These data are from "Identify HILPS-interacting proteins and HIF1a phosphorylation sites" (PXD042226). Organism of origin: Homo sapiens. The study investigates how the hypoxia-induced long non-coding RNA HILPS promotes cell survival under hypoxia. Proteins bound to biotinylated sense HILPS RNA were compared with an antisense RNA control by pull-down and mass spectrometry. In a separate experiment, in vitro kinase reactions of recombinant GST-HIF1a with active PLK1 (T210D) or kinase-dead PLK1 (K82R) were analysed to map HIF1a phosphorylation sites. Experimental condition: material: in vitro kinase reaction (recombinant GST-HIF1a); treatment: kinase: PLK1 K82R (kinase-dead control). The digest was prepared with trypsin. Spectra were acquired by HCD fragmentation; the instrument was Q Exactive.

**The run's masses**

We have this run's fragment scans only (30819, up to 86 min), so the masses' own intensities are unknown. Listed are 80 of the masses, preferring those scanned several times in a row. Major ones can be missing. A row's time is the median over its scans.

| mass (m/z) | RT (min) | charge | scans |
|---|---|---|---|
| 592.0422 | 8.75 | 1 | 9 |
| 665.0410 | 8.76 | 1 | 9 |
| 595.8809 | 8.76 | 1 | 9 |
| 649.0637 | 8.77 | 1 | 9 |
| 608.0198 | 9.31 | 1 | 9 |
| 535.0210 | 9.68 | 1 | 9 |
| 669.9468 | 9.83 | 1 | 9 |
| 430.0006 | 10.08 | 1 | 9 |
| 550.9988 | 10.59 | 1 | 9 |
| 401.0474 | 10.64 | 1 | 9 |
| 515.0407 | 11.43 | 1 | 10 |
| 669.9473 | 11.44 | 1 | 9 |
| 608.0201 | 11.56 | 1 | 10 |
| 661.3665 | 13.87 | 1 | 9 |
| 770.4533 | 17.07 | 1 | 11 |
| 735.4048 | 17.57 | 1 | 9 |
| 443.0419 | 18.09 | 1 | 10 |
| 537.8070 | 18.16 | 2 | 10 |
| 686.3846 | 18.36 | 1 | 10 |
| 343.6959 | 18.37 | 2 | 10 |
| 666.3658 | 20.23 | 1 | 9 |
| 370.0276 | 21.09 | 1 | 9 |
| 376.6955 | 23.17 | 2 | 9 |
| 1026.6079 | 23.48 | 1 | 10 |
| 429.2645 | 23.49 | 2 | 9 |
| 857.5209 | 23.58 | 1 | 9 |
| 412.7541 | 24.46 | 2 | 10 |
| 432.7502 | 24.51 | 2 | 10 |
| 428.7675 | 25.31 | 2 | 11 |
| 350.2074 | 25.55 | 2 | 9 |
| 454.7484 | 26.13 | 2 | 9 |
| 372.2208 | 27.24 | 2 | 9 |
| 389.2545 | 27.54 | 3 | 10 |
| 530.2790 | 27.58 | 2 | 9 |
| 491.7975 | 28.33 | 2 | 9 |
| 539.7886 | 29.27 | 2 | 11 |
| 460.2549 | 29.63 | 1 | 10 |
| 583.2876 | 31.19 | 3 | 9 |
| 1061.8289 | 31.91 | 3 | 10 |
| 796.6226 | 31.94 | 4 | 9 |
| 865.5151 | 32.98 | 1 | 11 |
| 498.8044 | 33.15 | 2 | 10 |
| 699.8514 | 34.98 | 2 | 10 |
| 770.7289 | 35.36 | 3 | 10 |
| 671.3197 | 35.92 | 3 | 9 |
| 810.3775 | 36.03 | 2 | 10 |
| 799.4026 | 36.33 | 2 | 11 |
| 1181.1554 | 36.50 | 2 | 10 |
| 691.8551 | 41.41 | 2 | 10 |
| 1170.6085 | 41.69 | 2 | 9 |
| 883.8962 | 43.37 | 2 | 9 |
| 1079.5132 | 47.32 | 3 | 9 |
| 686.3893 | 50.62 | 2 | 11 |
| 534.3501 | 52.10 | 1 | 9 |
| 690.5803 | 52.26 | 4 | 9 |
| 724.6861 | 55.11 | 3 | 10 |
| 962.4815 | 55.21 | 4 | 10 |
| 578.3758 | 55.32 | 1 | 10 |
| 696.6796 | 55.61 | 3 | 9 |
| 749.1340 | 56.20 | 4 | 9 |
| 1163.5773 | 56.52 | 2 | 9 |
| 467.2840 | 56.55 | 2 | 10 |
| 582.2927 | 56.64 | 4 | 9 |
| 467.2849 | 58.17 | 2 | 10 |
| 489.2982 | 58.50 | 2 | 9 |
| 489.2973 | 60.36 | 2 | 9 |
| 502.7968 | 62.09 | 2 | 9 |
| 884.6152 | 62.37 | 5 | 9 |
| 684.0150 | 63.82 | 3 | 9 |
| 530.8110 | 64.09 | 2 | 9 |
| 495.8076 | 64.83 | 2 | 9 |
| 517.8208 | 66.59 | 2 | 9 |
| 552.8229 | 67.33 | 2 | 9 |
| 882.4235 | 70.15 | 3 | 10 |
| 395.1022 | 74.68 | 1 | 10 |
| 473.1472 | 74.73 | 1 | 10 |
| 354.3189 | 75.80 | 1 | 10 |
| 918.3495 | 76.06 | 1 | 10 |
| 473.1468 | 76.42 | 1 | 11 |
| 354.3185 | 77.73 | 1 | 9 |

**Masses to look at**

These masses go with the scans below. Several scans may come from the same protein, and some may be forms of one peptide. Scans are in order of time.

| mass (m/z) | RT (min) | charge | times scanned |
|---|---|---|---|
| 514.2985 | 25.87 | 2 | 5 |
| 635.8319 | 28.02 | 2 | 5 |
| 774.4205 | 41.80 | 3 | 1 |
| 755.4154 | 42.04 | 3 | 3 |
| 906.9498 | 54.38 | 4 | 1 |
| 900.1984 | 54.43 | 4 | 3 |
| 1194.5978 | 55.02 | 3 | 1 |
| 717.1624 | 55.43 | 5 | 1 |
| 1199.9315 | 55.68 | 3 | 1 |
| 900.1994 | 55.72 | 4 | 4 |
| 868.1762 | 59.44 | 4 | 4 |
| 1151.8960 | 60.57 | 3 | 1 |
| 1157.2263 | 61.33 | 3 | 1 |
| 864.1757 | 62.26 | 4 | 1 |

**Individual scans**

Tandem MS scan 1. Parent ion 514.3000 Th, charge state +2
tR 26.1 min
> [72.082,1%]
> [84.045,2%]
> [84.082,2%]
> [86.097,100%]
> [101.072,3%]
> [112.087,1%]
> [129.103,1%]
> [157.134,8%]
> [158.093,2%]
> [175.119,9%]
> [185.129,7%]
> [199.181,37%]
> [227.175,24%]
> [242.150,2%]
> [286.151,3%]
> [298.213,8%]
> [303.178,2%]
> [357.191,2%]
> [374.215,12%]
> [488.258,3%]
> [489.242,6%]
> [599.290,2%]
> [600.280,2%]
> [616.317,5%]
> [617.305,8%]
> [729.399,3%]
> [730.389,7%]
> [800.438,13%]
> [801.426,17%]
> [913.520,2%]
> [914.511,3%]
Putative IDs:
1. ILALQN[Deamidated]AQR - 90%
2. ILALQ[Deamidated]NAQR - 5%
The doubt is over which residue is modified.
Source protein: Hypoxia-inducible factor 1-alpha (HIF1A, Q16665)
Peak annotations under the best match: 175.119 y1, 303.178 y2, 374.215 y3, 489.242 y4, 617.305 y5, 730.389 y6, 801.426 y7, 914.511 y8, 227.175 b2, 298.213 b3, 158.093 y1-NH3, 286.151 y2-NH3, 357.191 y3-NH3, 600.280 y5-NH3, 199.181 a2, 157.134 internal LA-CO, 185.129 internal LA, 242.150 internal LQ, 84.045 imm(Q-NH3), 86.097 imm(L/I), 101.072 imm(Q), 112.087 imm(R-NH3)

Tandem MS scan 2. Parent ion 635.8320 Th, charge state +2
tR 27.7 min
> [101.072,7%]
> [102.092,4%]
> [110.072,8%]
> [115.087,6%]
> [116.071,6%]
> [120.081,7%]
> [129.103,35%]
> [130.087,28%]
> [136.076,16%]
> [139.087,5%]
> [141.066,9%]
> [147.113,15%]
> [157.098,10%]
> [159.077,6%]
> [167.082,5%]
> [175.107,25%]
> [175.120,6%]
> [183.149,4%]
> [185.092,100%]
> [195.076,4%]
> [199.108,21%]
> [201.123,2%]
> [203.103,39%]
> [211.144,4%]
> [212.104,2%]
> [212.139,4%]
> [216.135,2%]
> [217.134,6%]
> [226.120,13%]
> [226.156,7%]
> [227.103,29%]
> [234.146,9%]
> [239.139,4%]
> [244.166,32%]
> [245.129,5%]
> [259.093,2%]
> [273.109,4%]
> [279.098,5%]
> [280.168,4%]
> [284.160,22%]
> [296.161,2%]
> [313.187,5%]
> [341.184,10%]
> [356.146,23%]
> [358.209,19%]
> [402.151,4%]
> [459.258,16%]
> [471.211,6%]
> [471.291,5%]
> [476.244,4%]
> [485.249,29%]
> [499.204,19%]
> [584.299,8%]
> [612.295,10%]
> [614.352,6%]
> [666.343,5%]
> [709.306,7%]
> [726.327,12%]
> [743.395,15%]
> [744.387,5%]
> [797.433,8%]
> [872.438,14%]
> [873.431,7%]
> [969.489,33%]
Putative IDs:
1. TTVPEEE[Methyl]LNPK - 85%
Source protein: Hypoxia-inducible factor 1-alpha (HIF1A, Q16665)
Peak annotations: 147.113 y1, 244.166 y2, 358.209 y3, 471.291 y4, 614.352 y5, 743.395 y6, 872.438 y7, 969.489 y8, 485.249 y8++, 203.103 b2, 129.103 y1-H2O, 130.087 y1-NH3, 226.156 y2-H2O, 341.184 y3-NH3, 476.244 y8-H2O++, 185.092 b2-H2O, 284.160 b3-H2O, 175.107 a2, 199.108 internal PE-CO, 201.123 internal TV, 212.104 internal NP, 227.103 internal PE, 259.093 internal EE, 273.109 internal EE[Methyl], 356.146 internal PEE, 402.151 internal EEE[Methyl], 499.204 internal PEEE[Methyl], 726.327 internal PEEE[Methyl]LN

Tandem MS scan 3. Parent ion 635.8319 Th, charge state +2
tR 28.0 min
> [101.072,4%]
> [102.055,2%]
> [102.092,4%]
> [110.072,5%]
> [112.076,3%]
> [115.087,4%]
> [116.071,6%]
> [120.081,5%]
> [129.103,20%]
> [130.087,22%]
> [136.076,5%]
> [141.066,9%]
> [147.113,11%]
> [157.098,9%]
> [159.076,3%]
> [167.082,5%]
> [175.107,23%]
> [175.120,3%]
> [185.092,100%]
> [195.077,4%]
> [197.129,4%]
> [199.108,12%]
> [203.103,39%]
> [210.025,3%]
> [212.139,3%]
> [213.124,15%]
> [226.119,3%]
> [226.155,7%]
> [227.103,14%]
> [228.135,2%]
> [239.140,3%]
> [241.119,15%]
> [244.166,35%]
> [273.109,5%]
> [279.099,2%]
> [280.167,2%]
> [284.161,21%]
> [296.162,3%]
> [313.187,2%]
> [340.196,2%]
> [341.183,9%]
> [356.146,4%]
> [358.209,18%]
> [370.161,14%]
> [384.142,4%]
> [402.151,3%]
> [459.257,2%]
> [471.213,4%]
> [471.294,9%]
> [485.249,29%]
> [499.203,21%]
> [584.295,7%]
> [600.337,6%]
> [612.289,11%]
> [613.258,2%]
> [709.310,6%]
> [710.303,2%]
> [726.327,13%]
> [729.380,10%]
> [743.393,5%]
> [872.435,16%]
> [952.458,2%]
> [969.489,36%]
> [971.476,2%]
Putative IDs:
1. TTVPE[Methyl]EELNPK - 45%
2. TTVPEE[Methyl]ELNPK - 40%
The doubt is over which residue is modified.
Source protein: Hypoxia-inducible factor 1-alpha (HIF1A, Q16665)
Peak annotations under the best match: 147.113 y1, 244.166 y2, 358.209 y3, 471.294 y4, 600.337 y5, 729.380 y6, 872.435 y7, 969.489 y8, 485.249 y8++, 203.103 b2, 129.103 y1-H2O, 130.087 y1-NH3, 226.155 y2-H2O, 340.196 y3-H2O, 341.183 y3-NH3, 952.458 y8-NH3, 185.092 b2-H2O, 284.161 b3-H2O, 175.107 a2, 197.129 internal VP, 213.124 internal PE[Methyl]-CO, 228.135 internal LN, 241.119 internal PE[Methyl], 273.109 internal E[Methyl]E, 370.161 internal PE[Methyl]E, 384.142 internal E[Methyl]EE-H2O, 402.151 internal E[Methyl]EE, 499.203 internal PE[Methyl]EE, 612.289 internal PE[Methyl]EEL, 726.327 internal PE[Methyl]EELN, 102.055 imm(E)

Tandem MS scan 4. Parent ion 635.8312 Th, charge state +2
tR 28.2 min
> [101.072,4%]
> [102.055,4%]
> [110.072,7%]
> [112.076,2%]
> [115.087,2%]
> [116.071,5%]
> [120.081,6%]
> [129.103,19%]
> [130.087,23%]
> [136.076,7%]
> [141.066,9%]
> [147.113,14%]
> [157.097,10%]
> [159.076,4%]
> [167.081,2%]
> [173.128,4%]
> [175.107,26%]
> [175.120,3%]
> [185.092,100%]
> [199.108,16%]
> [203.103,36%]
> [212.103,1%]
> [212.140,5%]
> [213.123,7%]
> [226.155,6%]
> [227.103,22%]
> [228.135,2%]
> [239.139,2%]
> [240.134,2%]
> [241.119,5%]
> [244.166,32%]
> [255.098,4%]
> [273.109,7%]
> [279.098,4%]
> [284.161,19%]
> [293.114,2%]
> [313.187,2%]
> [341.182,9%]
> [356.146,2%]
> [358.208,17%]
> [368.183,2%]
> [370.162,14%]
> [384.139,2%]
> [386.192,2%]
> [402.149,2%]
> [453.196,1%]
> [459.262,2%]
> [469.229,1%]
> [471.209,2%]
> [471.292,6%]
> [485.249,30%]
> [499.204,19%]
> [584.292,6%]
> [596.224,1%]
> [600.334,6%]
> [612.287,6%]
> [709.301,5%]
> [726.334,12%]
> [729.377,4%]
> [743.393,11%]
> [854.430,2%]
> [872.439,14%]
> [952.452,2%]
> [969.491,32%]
Putative IDs:
1. TTVPEE[Methyl]ELNPK - 45%
2. TTVPE[Methyl]EELNPK - 40%
The doubt is over which residue is modified.
Source protein: Hypoxia-inducible factor 1-alpha (HIF1A, Q16665)
Peak annotations under the best match: 147.113 y1, 244.166 y2, 358.208 y3, 471.292 y4, 600.334 y5, 743.393 y6, 872.439 y7, 969.491 y8, 485.249 y8++, 203.103 b2, 129.103 y1-H2O, 130.087 y1-NH3, 226.155 y2-H2O, 341.182 y3-NH3, 854.430 y7-H2O, 185.092 b2-H2O, 284.161 b3-H2O, 175.107 a2, 199.108 internal PE-CO, 212.103 internal NP, 227.103 internal PE, 228.135 internal LN, 255.098 internal EE[Methyl]-H2O, 273.109 internal EE[Methyl], 368.183 internal E[Methyl]EL-H2O, 370.162 internal PEE[Methyl], 384.139 internal EE[Methyl]E-H2O, 386.192 internal E[Methyl]EL, 402.149 internal EE[Methyl]E, 469.229 internal VPEE[Methyl], 499.204 internal PEE[Methyl]E, 612.287 internal PEE[Methyl]EL, 726.334 internal PEE[Methyl]ELN, 102.055 imm(E)

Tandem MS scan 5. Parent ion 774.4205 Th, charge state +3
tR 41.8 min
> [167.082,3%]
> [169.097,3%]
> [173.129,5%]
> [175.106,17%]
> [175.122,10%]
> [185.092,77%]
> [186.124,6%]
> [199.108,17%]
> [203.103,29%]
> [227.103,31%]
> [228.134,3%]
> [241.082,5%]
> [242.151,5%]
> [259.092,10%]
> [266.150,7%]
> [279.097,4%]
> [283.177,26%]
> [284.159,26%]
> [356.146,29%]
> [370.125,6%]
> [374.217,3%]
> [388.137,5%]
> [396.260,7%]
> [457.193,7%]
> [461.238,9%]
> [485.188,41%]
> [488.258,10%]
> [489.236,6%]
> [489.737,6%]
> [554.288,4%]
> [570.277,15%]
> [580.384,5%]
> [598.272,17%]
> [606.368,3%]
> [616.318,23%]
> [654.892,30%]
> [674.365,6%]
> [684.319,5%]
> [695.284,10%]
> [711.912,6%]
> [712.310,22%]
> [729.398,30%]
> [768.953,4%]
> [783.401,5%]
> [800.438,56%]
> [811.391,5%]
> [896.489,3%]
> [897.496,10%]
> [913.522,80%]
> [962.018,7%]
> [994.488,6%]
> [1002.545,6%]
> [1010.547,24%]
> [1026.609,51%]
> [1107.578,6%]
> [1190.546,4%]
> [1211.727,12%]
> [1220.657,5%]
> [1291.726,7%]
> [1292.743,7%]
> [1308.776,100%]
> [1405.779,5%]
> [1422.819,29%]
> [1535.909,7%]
Putative IDs:
1. TTVPEEELNPK[Carbamidomethyl]ILALQNAQR - 90%
Source protein: Hypoxia-inducible factor 1-alpha (HIF1A, Q16665)
Peak annotations: 175.122 y1, 374.217 y3, 488.258 y4, 616.318 y5, 729.398 y6, 800.438 y7, 913.522 y8, 1026.609 y9, 1211.727 y10, 606.368 y10++, 1308.776 y11, 654.892 y11++, 1422.819 y12, 711.912 y12++, 1535.909 y13, 897.496 y15++, 962.018 y16++, 1010.547 y17++, 203.103 b2, 896.489 y8-NH3, 1405.779 y12-NH3, 185.092 b2-H2O, 284.159 b3-H2O, 175.106 a2, 199.108 internal PE-CO, 227.103 internal PE, 228.134 internal LN, 241.082 internal EE-H2O, 242.151 internal LQ, 259.092 internal EE, 283.177 internal PK[Carbamidomethyl], 356.146 internal PEE, 370.125 internal EEE-H2O, 388.137 internal EEE, 396.260 internal PK[Carbamidomethyl]I, 485.188 internal PEEE, 580.384 internal PK[Carbamidomethyl]ILA, 598.272 internal PEEEL

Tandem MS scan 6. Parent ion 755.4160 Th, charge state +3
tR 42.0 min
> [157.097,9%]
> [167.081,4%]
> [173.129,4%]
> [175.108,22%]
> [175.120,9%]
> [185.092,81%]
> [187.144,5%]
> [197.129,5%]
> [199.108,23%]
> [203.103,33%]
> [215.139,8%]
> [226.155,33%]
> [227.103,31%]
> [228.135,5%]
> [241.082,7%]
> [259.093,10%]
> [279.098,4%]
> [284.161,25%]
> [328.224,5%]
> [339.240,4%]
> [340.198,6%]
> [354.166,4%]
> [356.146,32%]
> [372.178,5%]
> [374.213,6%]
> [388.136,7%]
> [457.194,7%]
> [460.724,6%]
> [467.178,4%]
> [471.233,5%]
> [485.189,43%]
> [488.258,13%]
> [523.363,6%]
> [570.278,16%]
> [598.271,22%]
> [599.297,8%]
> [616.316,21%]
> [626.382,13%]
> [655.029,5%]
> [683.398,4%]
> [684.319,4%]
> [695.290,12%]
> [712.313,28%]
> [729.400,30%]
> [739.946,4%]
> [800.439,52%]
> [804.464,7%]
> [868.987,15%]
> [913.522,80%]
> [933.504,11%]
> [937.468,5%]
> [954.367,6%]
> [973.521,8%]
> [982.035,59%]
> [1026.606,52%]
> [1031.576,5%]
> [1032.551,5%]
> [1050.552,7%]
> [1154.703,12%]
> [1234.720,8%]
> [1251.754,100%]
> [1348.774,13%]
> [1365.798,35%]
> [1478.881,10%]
Compared with scan 5, this peptide measures about 57.01 Da lighter. Shared peaks include scan 5's y1, y3, y4, y5, y6, y7, y8 and y9. Shifted by that mass, divided by the ion's charge: that scan's y10 to 1154.703, y11 to 1251.754, y11++ to 626.382, y12 to 1365.798, y12++ to 683.398.
Putative IDs:
1. TTVPEEELNPKILALQNAQR - 99%
Source protein: Hypoxia-inducible factor 1-alpha (HIF1A, Q16665)
Peak annotations: 175.120 y1, 374.213 y3, 488.258 y4, 616.316 y5, 729.400 y6, 800.439 y7, 913.522 y8, 1026.606 y9, 1154.703 y10, 1251.754 y11, 626.382 y11++, 1365.798 y12, 683.398 y12++, 1478.881 y13, 739.946 y13++, 804.464 y14++, 868.987 y15++, 933.504 y16++, 982.035 y17++, 655.029 y17+++, 1031.576 y18++, 203.103 b2, 471.233 y4-NH3, 1234.720 y11-NH3, 1348.774 y12-NH3, 973.521 y17-NH3++, 185.092 b2-H2O, 284.161 b3-H2O, 175.108 a2, 197.129 internal VP, 199.108 internal PE-CO, 226.155 internal PK, 227.103 internal PE, 228.135 internal LN, 241.082 internal EE-H2O, 259.093 internal EE, 339.240 internal PKI, 340.198 internal NPK, 354.166 internal EEL-H2O, 356.146 internal PEE, 372.178 internal EEL, 388.136 internal EEE, 485.189 internal PEEE, 523.363 internal PKILA, 598.271 internal PEEEL, 712.313 internal PEEELN

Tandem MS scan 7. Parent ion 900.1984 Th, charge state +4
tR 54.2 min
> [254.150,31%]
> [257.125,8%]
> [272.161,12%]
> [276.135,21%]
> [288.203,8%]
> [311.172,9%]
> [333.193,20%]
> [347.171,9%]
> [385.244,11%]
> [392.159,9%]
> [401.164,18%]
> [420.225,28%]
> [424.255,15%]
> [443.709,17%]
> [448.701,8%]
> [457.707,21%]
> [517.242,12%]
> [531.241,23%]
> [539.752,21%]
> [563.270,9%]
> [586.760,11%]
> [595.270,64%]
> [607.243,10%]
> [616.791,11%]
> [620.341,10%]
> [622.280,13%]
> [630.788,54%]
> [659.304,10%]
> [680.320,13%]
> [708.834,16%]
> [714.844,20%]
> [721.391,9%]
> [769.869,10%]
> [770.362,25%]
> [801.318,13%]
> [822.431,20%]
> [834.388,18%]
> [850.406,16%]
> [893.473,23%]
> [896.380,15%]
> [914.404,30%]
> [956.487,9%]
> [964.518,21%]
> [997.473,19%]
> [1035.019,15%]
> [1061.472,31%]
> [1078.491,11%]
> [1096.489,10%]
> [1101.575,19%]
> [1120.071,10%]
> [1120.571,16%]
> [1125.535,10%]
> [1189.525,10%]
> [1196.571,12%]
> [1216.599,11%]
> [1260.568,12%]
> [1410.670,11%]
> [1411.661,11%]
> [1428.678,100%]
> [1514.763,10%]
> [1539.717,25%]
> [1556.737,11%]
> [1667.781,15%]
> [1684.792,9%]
Putative IDs:
1. KM[Oxidation]EHDGSLFQAVGIGTLLQQPDDHAATTSLSWK - 99%
Source protein: Hypoxia-inducible factor 1-alpha (HIF1A, Q16665)
Peak annotations: 333.193 y2, 420.225 y3, 620.341 y5, 721.391 y6, 822.431 y7, 893.473 y8, 964.518 y9, 1101.575 y10, 1216.599 y11, 1428.678 y13, 714.844 y13++, 1556.737 y14, 1684.792 y15, 1035.019 y19++, 1120.071 y21++, 276.135 b2, 801.318 b7, 401.164 b7++, 914.404 b8, 457.707 b8++, 1061.472 b9, 531.241 b9++, 1189.525 b10, 595.270 b10++, 1260.568 b11, 630.788 b11++, 680.320 b12++, 708.834 b13++, 563.270 b16+++, 1410.670 y13-H2O, 1411.661 y13-NH3, 1539.717 y14-NH3, 769.869 y14-H2O++, 770.362 y14-NH3++, 1667.781 y15-NH3, 834.388 y15-NH3++, 392.159 b7-H2O++, 850.406 b8-CH4SO, 448.701 b8-H2O++, 997.473 b9-CH4SO, 1125.535 b10-CH4SO, 586.760 b10-NH3++, 1196.571 b11-CH4SO, 622.280 b11-NH3++, 254.150 internal IGT-H2O, 257.125 internal QQ, 272.161 internal IGT, 347.171 internal FQA, 385.244 internal IGTL, 607.243 internal PDDHAA, 1120.571 y21++ 13C

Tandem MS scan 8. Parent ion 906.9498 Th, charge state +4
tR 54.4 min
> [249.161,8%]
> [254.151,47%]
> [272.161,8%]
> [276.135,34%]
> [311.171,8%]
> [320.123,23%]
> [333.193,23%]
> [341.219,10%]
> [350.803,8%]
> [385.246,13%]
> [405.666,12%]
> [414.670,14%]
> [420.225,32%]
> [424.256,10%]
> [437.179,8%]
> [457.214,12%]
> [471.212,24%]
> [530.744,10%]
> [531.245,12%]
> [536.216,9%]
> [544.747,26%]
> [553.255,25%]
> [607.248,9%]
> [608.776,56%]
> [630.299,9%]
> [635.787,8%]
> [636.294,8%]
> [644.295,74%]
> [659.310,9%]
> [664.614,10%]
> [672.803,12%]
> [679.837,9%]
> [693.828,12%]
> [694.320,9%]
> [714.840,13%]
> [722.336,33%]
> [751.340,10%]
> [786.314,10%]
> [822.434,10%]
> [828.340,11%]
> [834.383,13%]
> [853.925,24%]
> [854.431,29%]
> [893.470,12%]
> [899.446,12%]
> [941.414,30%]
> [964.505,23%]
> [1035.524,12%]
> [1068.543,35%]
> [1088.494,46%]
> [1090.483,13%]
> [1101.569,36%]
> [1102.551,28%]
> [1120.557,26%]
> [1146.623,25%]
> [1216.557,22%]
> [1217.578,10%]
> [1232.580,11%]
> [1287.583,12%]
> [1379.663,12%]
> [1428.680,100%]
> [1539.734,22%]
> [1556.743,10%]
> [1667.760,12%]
Relative to scan 7, the neutral mass is about 27.01 Da heavier. Recurring here: scan 7's y2, y3, y7, y8, y9, y10, y13 and y13++. Moved by the same mass, divided by the ion's charge: scan 7's b7 to 828.340, b7++ to 414.670, b8 to 941.414, b8++ to 471.212, b9 to 1088.494.
Putative IDs:
1. [Carbamyl]-KMEHDGSLFQAVGIGTLLQQPDDHAATTSLSWK - 80%
Source protein: Hypoxia-inducible factor 1-alpha (HIF1A, Q16665), if the peptide is right
Peak annotations: 333.193 y2, 420.225 y3, 822.434 y7, 893.470 y8, 964.505 y9, 1101.569 y10, 1428.680 y13, 714.840 y13++, 899.446 y16++, 828.340 b7, 414.670 b7++, 941.414 b8, 471.212 b8++, 1088.494 b9, 544.747 b9++, 1216.557 b10, 608.776 b10++, 1287.583 b11, 644.295 b11++, 693.828 b12++, 722.336 b13++, 1556.743 b14, 1667.760 y15-NH3, 834.383 y15-NH3++, 405.666 b7-H2O++, 635.787 b11-NH3++, 1539.734 b14-NH3, 254.151 internal IGT-H2O, 272.161 internal IGT, 276.135 internal FQ, 341.219 internal AVGI, 385.246 internal IGTL, 607.248 internal PDDHAA, 636.294 b11-NH3++ 13C

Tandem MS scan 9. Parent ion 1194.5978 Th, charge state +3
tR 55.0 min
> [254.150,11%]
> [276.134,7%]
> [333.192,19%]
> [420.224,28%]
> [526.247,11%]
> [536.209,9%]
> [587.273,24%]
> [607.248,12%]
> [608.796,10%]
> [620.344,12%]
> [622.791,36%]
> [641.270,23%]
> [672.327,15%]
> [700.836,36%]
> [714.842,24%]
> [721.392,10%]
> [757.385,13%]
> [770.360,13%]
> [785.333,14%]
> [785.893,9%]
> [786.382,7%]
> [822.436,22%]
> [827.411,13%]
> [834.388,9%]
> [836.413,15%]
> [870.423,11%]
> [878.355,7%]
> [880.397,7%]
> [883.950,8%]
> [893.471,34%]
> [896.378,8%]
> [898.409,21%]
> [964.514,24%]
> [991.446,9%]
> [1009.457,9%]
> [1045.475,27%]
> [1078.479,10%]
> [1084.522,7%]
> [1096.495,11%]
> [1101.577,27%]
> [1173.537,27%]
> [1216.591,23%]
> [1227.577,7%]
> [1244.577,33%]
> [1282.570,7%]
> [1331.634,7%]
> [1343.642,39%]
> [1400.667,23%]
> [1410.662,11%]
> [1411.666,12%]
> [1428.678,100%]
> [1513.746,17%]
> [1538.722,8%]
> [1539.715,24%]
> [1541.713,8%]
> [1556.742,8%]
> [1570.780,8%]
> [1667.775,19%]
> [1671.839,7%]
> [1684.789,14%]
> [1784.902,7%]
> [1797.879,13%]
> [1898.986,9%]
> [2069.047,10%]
Relative to scan 7, this peptide measures about 15.99 Da lighter. Recurring here: that scan's y8, y9, y10, y11, y13, y13++, y14 and y15. Moved by the same mass, divided by the ion's charge: scan 7's b7 to 785.333, b8 to 898.409, b9 to 1045.475, b10 to 1173.537, b10++ to 587.273.
Putative IDs:
1. KMEHDGSLFQAVGIGTLLQQPDDHAATTSLSWK - 99%
Source protein: Hypoxia-inducible factor 1-alpha (HIF1A, Q16665)
Peak annotations: 333.192 y2, 420.224 y3, 620.344 y5, 721.392 y6, 822.436 y7, 893.471 y8, 964.514 y9, 1101.577 y10, 1216.591 y11, 608.796 y11++, 1331.634 y12, 1428.678 y13, 714.842 y13++, 1556.742 y14, 1684.789 y15, 1797.879 y16, 2069.047 y19, 526.247 b4, 641.270 b5, 785.333 b7, 898.409 b8, 1045.475 b9, 1173.537 b10, 587.273 b10++, 1244.577 b11, 622.791 b11++, 1343.642 b12, 672.327 b12++, 1400.667 b13, 700.836 b13++, 1513.746 b14, 757.385 b14++, 1570.780 b15, 785.893 b15++, 1671.839 b16, 836.413 b16++, 1784.902 b17, 1410.662 y13-H2O, 1411.666 y13-NH3, 1538.722 y14-H2O, 1539.715 y14-NH3, 770.360 y14-NH3++, 1667.775 y15-NH3, 834.388 y15-NH3++, 880.397 b8-H2O, 827.411 b16-H2O++, 883.950 b17-H2O++, 276.134 internal FQ, 536.209 internal PDDHA, 607.248 internal PDDHAA

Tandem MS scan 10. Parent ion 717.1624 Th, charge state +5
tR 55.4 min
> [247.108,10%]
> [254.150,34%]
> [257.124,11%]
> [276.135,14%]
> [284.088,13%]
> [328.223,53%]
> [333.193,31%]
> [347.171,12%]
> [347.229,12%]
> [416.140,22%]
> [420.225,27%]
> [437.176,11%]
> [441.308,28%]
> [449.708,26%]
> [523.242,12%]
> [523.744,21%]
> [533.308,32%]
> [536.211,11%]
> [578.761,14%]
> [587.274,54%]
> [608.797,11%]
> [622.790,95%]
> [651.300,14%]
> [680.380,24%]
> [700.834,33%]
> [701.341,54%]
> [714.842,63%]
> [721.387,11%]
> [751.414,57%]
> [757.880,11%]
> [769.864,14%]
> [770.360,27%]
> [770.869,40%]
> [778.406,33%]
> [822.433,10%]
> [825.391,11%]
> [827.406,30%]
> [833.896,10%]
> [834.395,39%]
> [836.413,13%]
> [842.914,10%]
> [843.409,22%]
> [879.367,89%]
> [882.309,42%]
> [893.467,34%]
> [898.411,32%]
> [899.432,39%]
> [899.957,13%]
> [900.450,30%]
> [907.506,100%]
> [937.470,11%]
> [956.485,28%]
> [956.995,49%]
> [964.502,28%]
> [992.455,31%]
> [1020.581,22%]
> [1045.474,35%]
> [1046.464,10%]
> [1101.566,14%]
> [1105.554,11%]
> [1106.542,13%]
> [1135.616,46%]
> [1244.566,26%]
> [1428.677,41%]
The same neutral mass as scan 9, in a different charge state and at about the same time. The peaks in common include scan 9's y6, y7, y8, y9, y10, y11++, y13 and y13++.
Putative IDs:
1. KMEHDGSLFQAVGIGTLLQQPDDHAATTSLSWK - 99%
Source protein: Hypoxia-inducible factor 1-alpha (HIF1A, Q16665)
Peak annotations: 333.193 y2, 420.225 y3, 533.308 y4, 721.387 y6, 822.433 y7, 893.467 y8, 964.502 y9, 1101.566 y10, 608.797 y11++, 1428.677 y13, 714.842 y13++, 899.432 y16++, 898.411 b8, 449.708 b8++, 1045.474 b9, 523.242 b9++, 587.274 b10++, 1244.566 b11, 622.790 b11++, 700.834 b13++, 836.413 b16++, 769.864 y14-H2O++, 770.360 y14-NH3++, 833.896 y15-H2O++, 834.395 y15-NH3++, 578.761 b10-NH3++, 827.406 b16-H2O++, 257.124 internal QQ, 276.135 internal FQ, 328.223 internal TLL, 347.171 internal FQA, 536.211 internal PDDHA, 701.341 b13++ 13C

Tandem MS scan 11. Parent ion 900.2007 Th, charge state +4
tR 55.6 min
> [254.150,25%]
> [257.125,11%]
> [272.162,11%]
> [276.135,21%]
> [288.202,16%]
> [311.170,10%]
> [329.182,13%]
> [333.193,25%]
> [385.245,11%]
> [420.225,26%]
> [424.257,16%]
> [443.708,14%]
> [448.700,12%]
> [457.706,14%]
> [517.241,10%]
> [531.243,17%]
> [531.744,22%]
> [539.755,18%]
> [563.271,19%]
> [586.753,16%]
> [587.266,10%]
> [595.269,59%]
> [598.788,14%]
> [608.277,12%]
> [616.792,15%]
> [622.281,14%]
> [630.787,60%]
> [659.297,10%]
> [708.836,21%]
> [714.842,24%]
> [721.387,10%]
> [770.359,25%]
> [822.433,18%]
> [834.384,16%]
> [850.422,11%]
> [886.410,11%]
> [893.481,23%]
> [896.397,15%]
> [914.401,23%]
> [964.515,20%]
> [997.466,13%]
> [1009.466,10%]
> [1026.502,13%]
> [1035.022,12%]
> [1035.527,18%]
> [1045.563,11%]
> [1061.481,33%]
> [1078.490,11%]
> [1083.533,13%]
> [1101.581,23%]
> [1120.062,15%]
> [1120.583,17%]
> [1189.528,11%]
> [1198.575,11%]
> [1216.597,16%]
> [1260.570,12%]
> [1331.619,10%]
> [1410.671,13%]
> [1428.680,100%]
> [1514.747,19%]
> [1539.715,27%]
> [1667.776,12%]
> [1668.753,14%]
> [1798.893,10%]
The same precursor as scan 7. Shared peaks include scan 7's y8, y9, y10, y11, y13, y13++, y19++ and y21++.
Putative IDs:
1. KM[Oxidation]EHDGSLFQAVGIGTLLQQPDDHAATTSLSWK - 99%
Source protein: Hypoxia-inducible factor 1-alpha (HIF1A, Q16665)
Peak annotations: 333.193 y2, 420.225 y3, 721.387 y6, 822.433 y7, 893.481 y8, 964.515 y9, 1101.581 y10, 1216.597 y11, 1331.619 y12, 1428.680 y13, 714.842 y13++, 1035.022 y19++, 1120.062 y21++, 276.135 b2, 914.401 b8, 457.706 b8++, 1061.481 b9, 531.243 b9++, 1189.528 b10, 595.269 b10++, 1260.570 b11, 630.787 b11++, 708.836 b13++, 563.271 b16+++, 1198.575 y11-H2O, 1410.671 y13-H2O, 1539.715 y14-NH3, 770.359 y14-NH3++, 1667.776 y15-NH3, 834.384 y15-NH3++, 1026.502 y19-NH3++, 896.397 b8-H2O, 448.700 b8-H2O++, 586.753 b10-NH3++, 622.281 b11-NH3++, 886.410 a8, 254.150 internal IGT-H2O, 257.125 internal QQ, 272.162 internal IGT, 329.182 internal GIGT, 385.245 internal IGTL, 531.744 b9++ 13C, 1035.527 y19++ 13C

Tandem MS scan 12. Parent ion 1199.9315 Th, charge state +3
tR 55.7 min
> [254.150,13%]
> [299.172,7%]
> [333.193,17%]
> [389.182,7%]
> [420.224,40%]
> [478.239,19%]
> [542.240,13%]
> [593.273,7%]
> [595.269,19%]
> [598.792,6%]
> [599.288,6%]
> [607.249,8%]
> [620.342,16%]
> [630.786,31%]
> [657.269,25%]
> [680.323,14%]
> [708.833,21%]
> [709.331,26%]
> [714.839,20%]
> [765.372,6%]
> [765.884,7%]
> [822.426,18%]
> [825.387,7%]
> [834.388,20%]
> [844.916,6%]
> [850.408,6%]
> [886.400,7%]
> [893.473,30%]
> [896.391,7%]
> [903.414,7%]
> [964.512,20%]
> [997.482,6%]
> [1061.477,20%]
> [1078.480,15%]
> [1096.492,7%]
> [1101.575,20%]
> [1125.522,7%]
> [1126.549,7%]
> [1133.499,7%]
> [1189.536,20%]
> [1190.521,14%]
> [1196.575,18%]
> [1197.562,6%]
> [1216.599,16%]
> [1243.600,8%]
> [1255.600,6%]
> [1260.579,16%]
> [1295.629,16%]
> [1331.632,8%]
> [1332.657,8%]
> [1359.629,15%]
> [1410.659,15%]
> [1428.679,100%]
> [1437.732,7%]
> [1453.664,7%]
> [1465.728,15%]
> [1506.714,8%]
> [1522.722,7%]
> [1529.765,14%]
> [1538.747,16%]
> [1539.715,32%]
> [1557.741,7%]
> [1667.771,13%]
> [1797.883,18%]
The same neutral mass as scan 11, in a different charge state and at about the same time. Shared peaks include scan 11's y7, y8, y9, y10, y11, y12, y13 and y13++.
Putative IDs:
1. KM[Oxidation]EHDGSLFQAVGIGTLLQQPDDHAATTSLSWK - 98%
Source protein: Hypoxia-inducible factor 1-alpha (HIF1A, Q16665)
Peak annotations: 333.193 y2, 420.224 y3, 620.342 y5, 822.426 y7, 893.473 y8, 964.512 y9, 1101.575 y10, 1216.599 y11, 1331.632 y12, 1428.679 y13, 714.839 y13++, 1797.883 y16, 542.240 b4, 657.269 b5, 1061.477 b9, 1189.536 b10, 595.269 b10++, 1260.579 b11, 630.786 b11++, 1359.629 b12, 680.323 b12++, 708.833 b13++, 1529.765 b14, 765.372 b14++, 1410.659 y13-H2O, 1538.747 y14-H2O, 1539.715 y14-NH3, 1667.771 y15-NH3, 834.388 y15-NH3++, 478.239 b4-CH4SO, 593.273 b5-CH4SO, 850.408 b8-CH4SO, 896.391 b8-H2O, 997.482 b9-CH4SO, 1196.575 b11-CH4SO, 299.172 internal QAV, 607.249 internal PDDHAA, 709.331 b13++ 13C

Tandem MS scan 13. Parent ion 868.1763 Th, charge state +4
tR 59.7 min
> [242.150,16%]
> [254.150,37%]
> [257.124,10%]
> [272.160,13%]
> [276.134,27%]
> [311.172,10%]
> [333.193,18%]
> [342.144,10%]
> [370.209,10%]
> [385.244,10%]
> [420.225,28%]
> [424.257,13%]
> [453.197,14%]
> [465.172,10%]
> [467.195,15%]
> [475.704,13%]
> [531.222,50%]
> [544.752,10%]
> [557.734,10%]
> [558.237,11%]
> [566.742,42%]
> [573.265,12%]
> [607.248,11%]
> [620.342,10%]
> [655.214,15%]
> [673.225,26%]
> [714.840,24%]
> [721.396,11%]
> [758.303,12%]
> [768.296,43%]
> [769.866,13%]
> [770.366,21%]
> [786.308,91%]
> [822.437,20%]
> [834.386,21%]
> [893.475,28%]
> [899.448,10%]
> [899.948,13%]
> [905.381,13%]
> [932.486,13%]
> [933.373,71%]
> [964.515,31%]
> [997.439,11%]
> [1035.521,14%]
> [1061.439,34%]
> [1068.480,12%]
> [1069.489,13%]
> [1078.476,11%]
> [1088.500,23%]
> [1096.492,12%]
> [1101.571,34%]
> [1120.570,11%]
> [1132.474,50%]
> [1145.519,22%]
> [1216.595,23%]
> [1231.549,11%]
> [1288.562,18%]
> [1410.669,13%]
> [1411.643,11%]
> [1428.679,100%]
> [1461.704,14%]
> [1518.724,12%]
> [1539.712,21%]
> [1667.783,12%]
Against scan 7, this peptide measures about 128.09 Da lighter. Shared peaks include that scan's y6, y7, y8, y9, y10, y11, y13 and y13++. Moved by the same mass, divided by the ion's charge: scan 7's b7 to 673.225 (b6 here), b8 to 786.308 (b7 here), b9 to 933.373 (b8 here), b9++ to 467.195 (b8++ here), b10 to 1061.439 (b9 here).
Putative IDs:
1. M[Oxidation]EHDGSLFQAVGIGTLLQQPDDHAATTSLSWK - 99%
Source protein: Hypoxia-inducible factor 1-alpha (HIF1A, Q16665)
Peak annotations: 333.193 y2, 420.225 y3, 620.342 y5, 721.396 y6, 822.437 y7, 893.475 y8, 964.515 y9, 1101.571 y10, 1216.595 y11, 1428.679 y13, 714.840 y13++, 899.448 y16++, 673.225 b6, 786.308 b7, 933.373 b8, 467.195 b8++, 1061.439 b9, 531.222 b9++, 1132.474 b10, 566.742 b10++, 1231.549 b11, 1288.562 b12, 1410.669 y13-H2O, 1411.643 y13-NH3, 1539.712 y14-NH3, 769.866 y14-H2O++, 770.366 y14-NH3++, 1667.783 y15-NH3, 834.386 y15-NH3++, 465.172 b4-CH4SO, 655.214 b6-H2O, 768.296 b7-H2O, 997.439 b9-CH4SO, 1068.480 b10-CH4SO, 557.734 b10-H2O++, 905.381 a8, 242.150 internal LQ, 254.150 internal IGT-H2O, 257.124 internal QQ, 272.160 internal IGT, 276.134 internal FQ, 370.209 internal LQQ, 385.244 internal IGTL, 607.248 internal PDDHAA, 558.237 b10-H2O++ 13C, 899.948 y16++ 13C, 1069.489 b10-CH4SO 13C

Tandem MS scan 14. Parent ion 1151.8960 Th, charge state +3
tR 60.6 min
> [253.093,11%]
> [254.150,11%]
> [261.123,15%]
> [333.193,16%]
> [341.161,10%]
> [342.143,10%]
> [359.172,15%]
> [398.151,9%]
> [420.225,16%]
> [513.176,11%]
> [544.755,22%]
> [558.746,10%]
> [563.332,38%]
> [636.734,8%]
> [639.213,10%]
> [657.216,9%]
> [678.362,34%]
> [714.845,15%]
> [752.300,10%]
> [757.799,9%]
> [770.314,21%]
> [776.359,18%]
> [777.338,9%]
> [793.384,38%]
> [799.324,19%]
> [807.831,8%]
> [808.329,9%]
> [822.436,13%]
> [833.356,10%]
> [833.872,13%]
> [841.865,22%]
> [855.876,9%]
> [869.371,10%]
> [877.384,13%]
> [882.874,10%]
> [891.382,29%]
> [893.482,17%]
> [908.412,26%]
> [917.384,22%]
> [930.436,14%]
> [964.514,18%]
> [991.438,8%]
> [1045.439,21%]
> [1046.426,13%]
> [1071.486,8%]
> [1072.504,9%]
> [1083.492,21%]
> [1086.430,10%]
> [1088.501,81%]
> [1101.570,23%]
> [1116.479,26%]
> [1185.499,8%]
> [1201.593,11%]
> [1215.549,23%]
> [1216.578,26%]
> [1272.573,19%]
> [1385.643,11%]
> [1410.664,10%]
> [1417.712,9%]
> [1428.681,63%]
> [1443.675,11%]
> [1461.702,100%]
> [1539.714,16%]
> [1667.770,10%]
Against scan 13, this peptide measures about 16.01 Da lighter. Recurring here: that scan's y2, y3, y7, y8, y9, y10, y13 and y13++. Moved by the same mass, divided by the ion's charge: scan 13's b7 to 770.314, b8 to 917.384, b9 to 1045.439, b10 to 1116.479, b10++ to 558.746.
Putative IDs:
1. MEHDGSLFQAVGIGTLLQQPDDHAATTSLSWK - 99%
Source protein: Hypoxia-inducible factor 1-alpha (HIF1A, Q16665)
Peak annotations: 333.193 y2, 420.225 y3, 822.436 y7, 893.482 y8, 964.514 y9, 1101.570 y10, 1428.681 y13, 714.845 y13++, 398.151 b3, 513.176 b4, 770.314 b7, 917.384 b8, 1045.439 b9, 1116.479 b10, 558.746 b10++, 1215.549 b11, 1272.573 b12, 1385.643 b13, 1410.664 y13-H2O, 1539.714 y14-NH3, 1667.770 y15-NH3, 639.213 b6-H2O, 752.300 b7-H2O

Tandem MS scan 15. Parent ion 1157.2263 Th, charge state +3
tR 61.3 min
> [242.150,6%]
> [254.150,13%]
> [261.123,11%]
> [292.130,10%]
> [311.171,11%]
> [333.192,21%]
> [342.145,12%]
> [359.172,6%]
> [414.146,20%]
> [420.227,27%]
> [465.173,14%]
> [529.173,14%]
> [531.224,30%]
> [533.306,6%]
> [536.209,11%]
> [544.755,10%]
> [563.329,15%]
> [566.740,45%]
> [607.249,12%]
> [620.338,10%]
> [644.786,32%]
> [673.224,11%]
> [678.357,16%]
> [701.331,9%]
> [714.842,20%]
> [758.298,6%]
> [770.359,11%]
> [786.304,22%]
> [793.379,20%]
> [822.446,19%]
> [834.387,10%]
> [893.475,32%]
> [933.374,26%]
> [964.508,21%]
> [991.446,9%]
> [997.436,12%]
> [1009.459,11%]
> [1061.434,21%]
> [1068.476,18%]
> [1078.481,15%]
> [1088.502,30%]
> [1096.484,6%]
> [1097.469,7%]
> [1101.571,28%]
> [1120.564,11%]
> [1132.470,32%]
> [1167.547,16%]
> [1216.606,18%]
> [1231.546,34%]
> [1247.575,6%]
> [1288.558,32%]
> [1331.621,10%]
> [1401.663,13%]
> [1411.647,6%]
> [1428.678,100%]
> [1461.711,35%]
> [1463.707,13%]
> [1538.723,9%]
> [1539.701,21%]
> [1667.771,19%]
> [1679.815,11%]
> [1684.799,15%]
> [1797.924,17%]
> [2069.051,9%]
Same neutral mass as scan 13, in a different charge state, but 2 min later. Recurring here: that scan's y5, y7, y8, y9, y10, y11, y13 and y13++.
Putative IDs:
1. M[Oxidation]EHDGSLFQAVGIGTLLQQPDDHAATTSLSWK - 99%
Source protein: Hypoxia-inducible factor 1-alpha (HIF1A, Q16665)
Peak annotations: 333.192 y2, 420.227 y3, 533.306 y4, 620.338 y5, 822.446 y7, 893.475 y8, 964.508 y9, 1101.571 y10, 1216.606 y11, 1331.621 y12, 1428.678 y13, 714.842 y13++, 1684.799 y15, 2069.051 y19, 414.146 b3, 529.173 b4, 673.224 b6, 786.304 b7, 933.374 b8, 1061.434 b9, 531.224 b9++, 1132.470 b10, 566.740 b10++, 1231.546 b11, 1288.558 b12, 644.786 b12++, 1401.663 b13, 701.331 b13++, 1411.647 y13-NH3, 1538.723 y14-H2O, 1539.701 y14-NH3, 770.359 y14-NH3++, 1667.771 y15-NH3, 834.387 y15-NH3++, 465.173 b4-CH4SO, 997.436 b9-CH4SO, 1068.476 b10-CH4SO, 1167.547 b11-CH4SO, 242.150 internal LQ, 536.209 internal PDDHA, 607.249 internal PDDHAA

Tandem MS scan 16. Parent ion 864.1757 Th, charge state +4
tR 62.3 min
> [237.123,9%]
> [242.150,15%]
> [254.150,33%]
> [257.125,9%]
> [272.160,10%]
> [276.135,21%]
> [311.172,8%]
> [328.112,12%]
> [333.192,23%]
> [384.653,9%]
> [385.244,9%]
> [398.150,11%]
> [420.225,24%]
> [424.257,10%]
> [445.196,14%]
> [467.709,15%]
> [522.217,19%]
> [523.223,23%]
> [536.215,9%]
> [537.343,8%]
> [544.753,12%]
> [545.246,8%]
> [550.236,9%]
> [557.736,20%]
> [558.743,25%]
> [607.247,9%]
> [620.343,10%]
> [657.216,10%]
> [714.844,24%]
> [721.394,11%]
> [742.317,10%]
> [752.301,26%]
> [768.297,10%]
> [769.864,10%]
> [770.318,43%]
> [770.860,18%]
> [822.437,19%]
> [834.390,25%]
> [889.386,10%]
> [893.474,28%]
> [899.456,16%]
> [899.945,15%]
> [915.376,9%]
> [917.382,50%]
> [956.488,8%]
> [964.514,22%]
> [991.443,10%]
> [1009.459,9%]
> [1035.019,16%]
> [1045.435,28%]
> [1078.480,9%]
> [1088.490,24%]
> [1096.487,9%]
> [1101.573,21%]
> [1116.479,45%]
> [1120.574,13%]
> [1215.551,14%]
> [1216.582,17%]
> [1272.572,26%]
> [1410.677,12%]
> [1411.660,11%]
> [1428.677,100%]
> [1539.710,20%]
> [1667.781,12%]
Same neutral mass as scan 14, in a different charge state, but 2 min later. Recurring here: scan 14's y2, y3, y7, y8, y9, y10, y13 and y13++.
Putative IDs:
1. MEHDGSLFQAVGIGTLLQQPDDHAATTSLSWK - 99%
Source protein: Hypoxia-inducible factor 1-alpha (HIF1A, Q16665)
Peak annotations: 333.192 y2, 420.225 y3, 620.343 y5, 721.394 y6, 822.437 y7, 893.474 y8, 964.514 y9, 1101.573 y10, 1216.582 y11, 1428.677 y13, 714.844 y13++, 899.456 y16++, 1035.019 y19++, 398.150 b3, 770.318 b7, 917.382 b8, 1045.435 b9, 523.223 b9++, 1116.479 b10, 558.743 b10++, 1215.551 b11, 1272.572 b12, 1410.677 y13-H2O, 1411.660 y13-NH3, 1539.710 y14-NH3, 769.864 y14-H2O++, 1667.781 y15-NH3, 834.390 y15-NH3++, 752.301 b7-H2O, 550.236 b10-NH3++, 742.317 a7, 889.386 a8, 1088.490 a10, 242.150 internal LQ, 254.150 internal IGT-H2O, 257.125 internal QQ, 272.160 internal IGT, 276.135 internal FQ, 328.112 internal PDD, 385.244 internal IGTL, 607.247 internal PDDHAA

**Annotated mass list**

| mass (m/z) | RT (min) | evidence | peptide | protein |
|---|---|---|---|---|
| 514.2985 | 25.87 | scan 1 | ILALQN[Deamidated]AQR (site uncertain) | HIF1A |
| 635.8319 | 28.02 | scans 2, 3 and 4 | TTVPEEE[Methyl]LNPK | HIF1A |
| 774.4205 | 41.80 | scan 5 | TTVPEEELNPK[Carbamidomethyl]ILALQNAQR | HIF1A |
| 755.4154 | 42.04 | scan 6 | TTVPEEELNPKILALQNAQR | HIF1A |
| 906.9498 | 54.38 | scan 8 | [Carbamyl]-KMEHDGSLFQAVGIGTLLQQPDDHAATTSLSWK (uncertain) | HIF1A, if the peptide is right |
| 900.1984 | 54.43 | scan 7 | KM[Oxidation]EHDGSLFQAVGIGTLLQQPDDHAATTSLSWK | HIF1A |
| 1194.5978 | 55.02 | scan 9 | KMEHDGSLFQAVGIGTLLQQPDDHAATTSLSWK | HIF1A |
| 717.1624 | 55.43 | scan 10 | KMEHDGSLFQAVGIGTLLQQPDDHAATTSLSWK | HIF1A |
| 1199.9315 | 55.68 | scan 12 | KM[Oxidation]EHDGSLFQAVGIGTLLQQPDDHAATTSLSWK | HIF1A |
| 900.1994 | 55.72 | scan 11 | KM[Oxidation]EHDGSLFQAVGIGTLLQQPDDHAATTSLSWK | HIF1A |
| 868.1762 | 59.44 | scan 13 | M[Oxidation]EHDGSLFQAVGIGTLLQQPDDHAATTSLSWK | HIF1A |
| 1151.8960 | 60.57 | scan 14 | MEHDGSLFQAVGIGTLLQQPDDHAATTSLSWK | HIF1A |
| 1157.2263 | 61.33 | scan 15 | M[Oxidation]EHDGSLFQAVGIGTLLQQPDDHAATTSLSWK | HIF1A |
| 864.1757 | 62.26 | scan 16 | MEHDGSLFQAVGIGTLLQQPDDHAATTSLSWK | HIF1A |

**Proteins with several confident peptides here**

- Scans 1, 2, 3, 4, 5, 6, 7, 9, 10, 11, 12, 13, 14, 15 and 16: 5 peptides of Hypoxia-inducible factor 1-alpha (HIF1A, Q16665). These scans cover residues 699-718 and 721-753 of its 826 residues. Scan 8 may belong here too.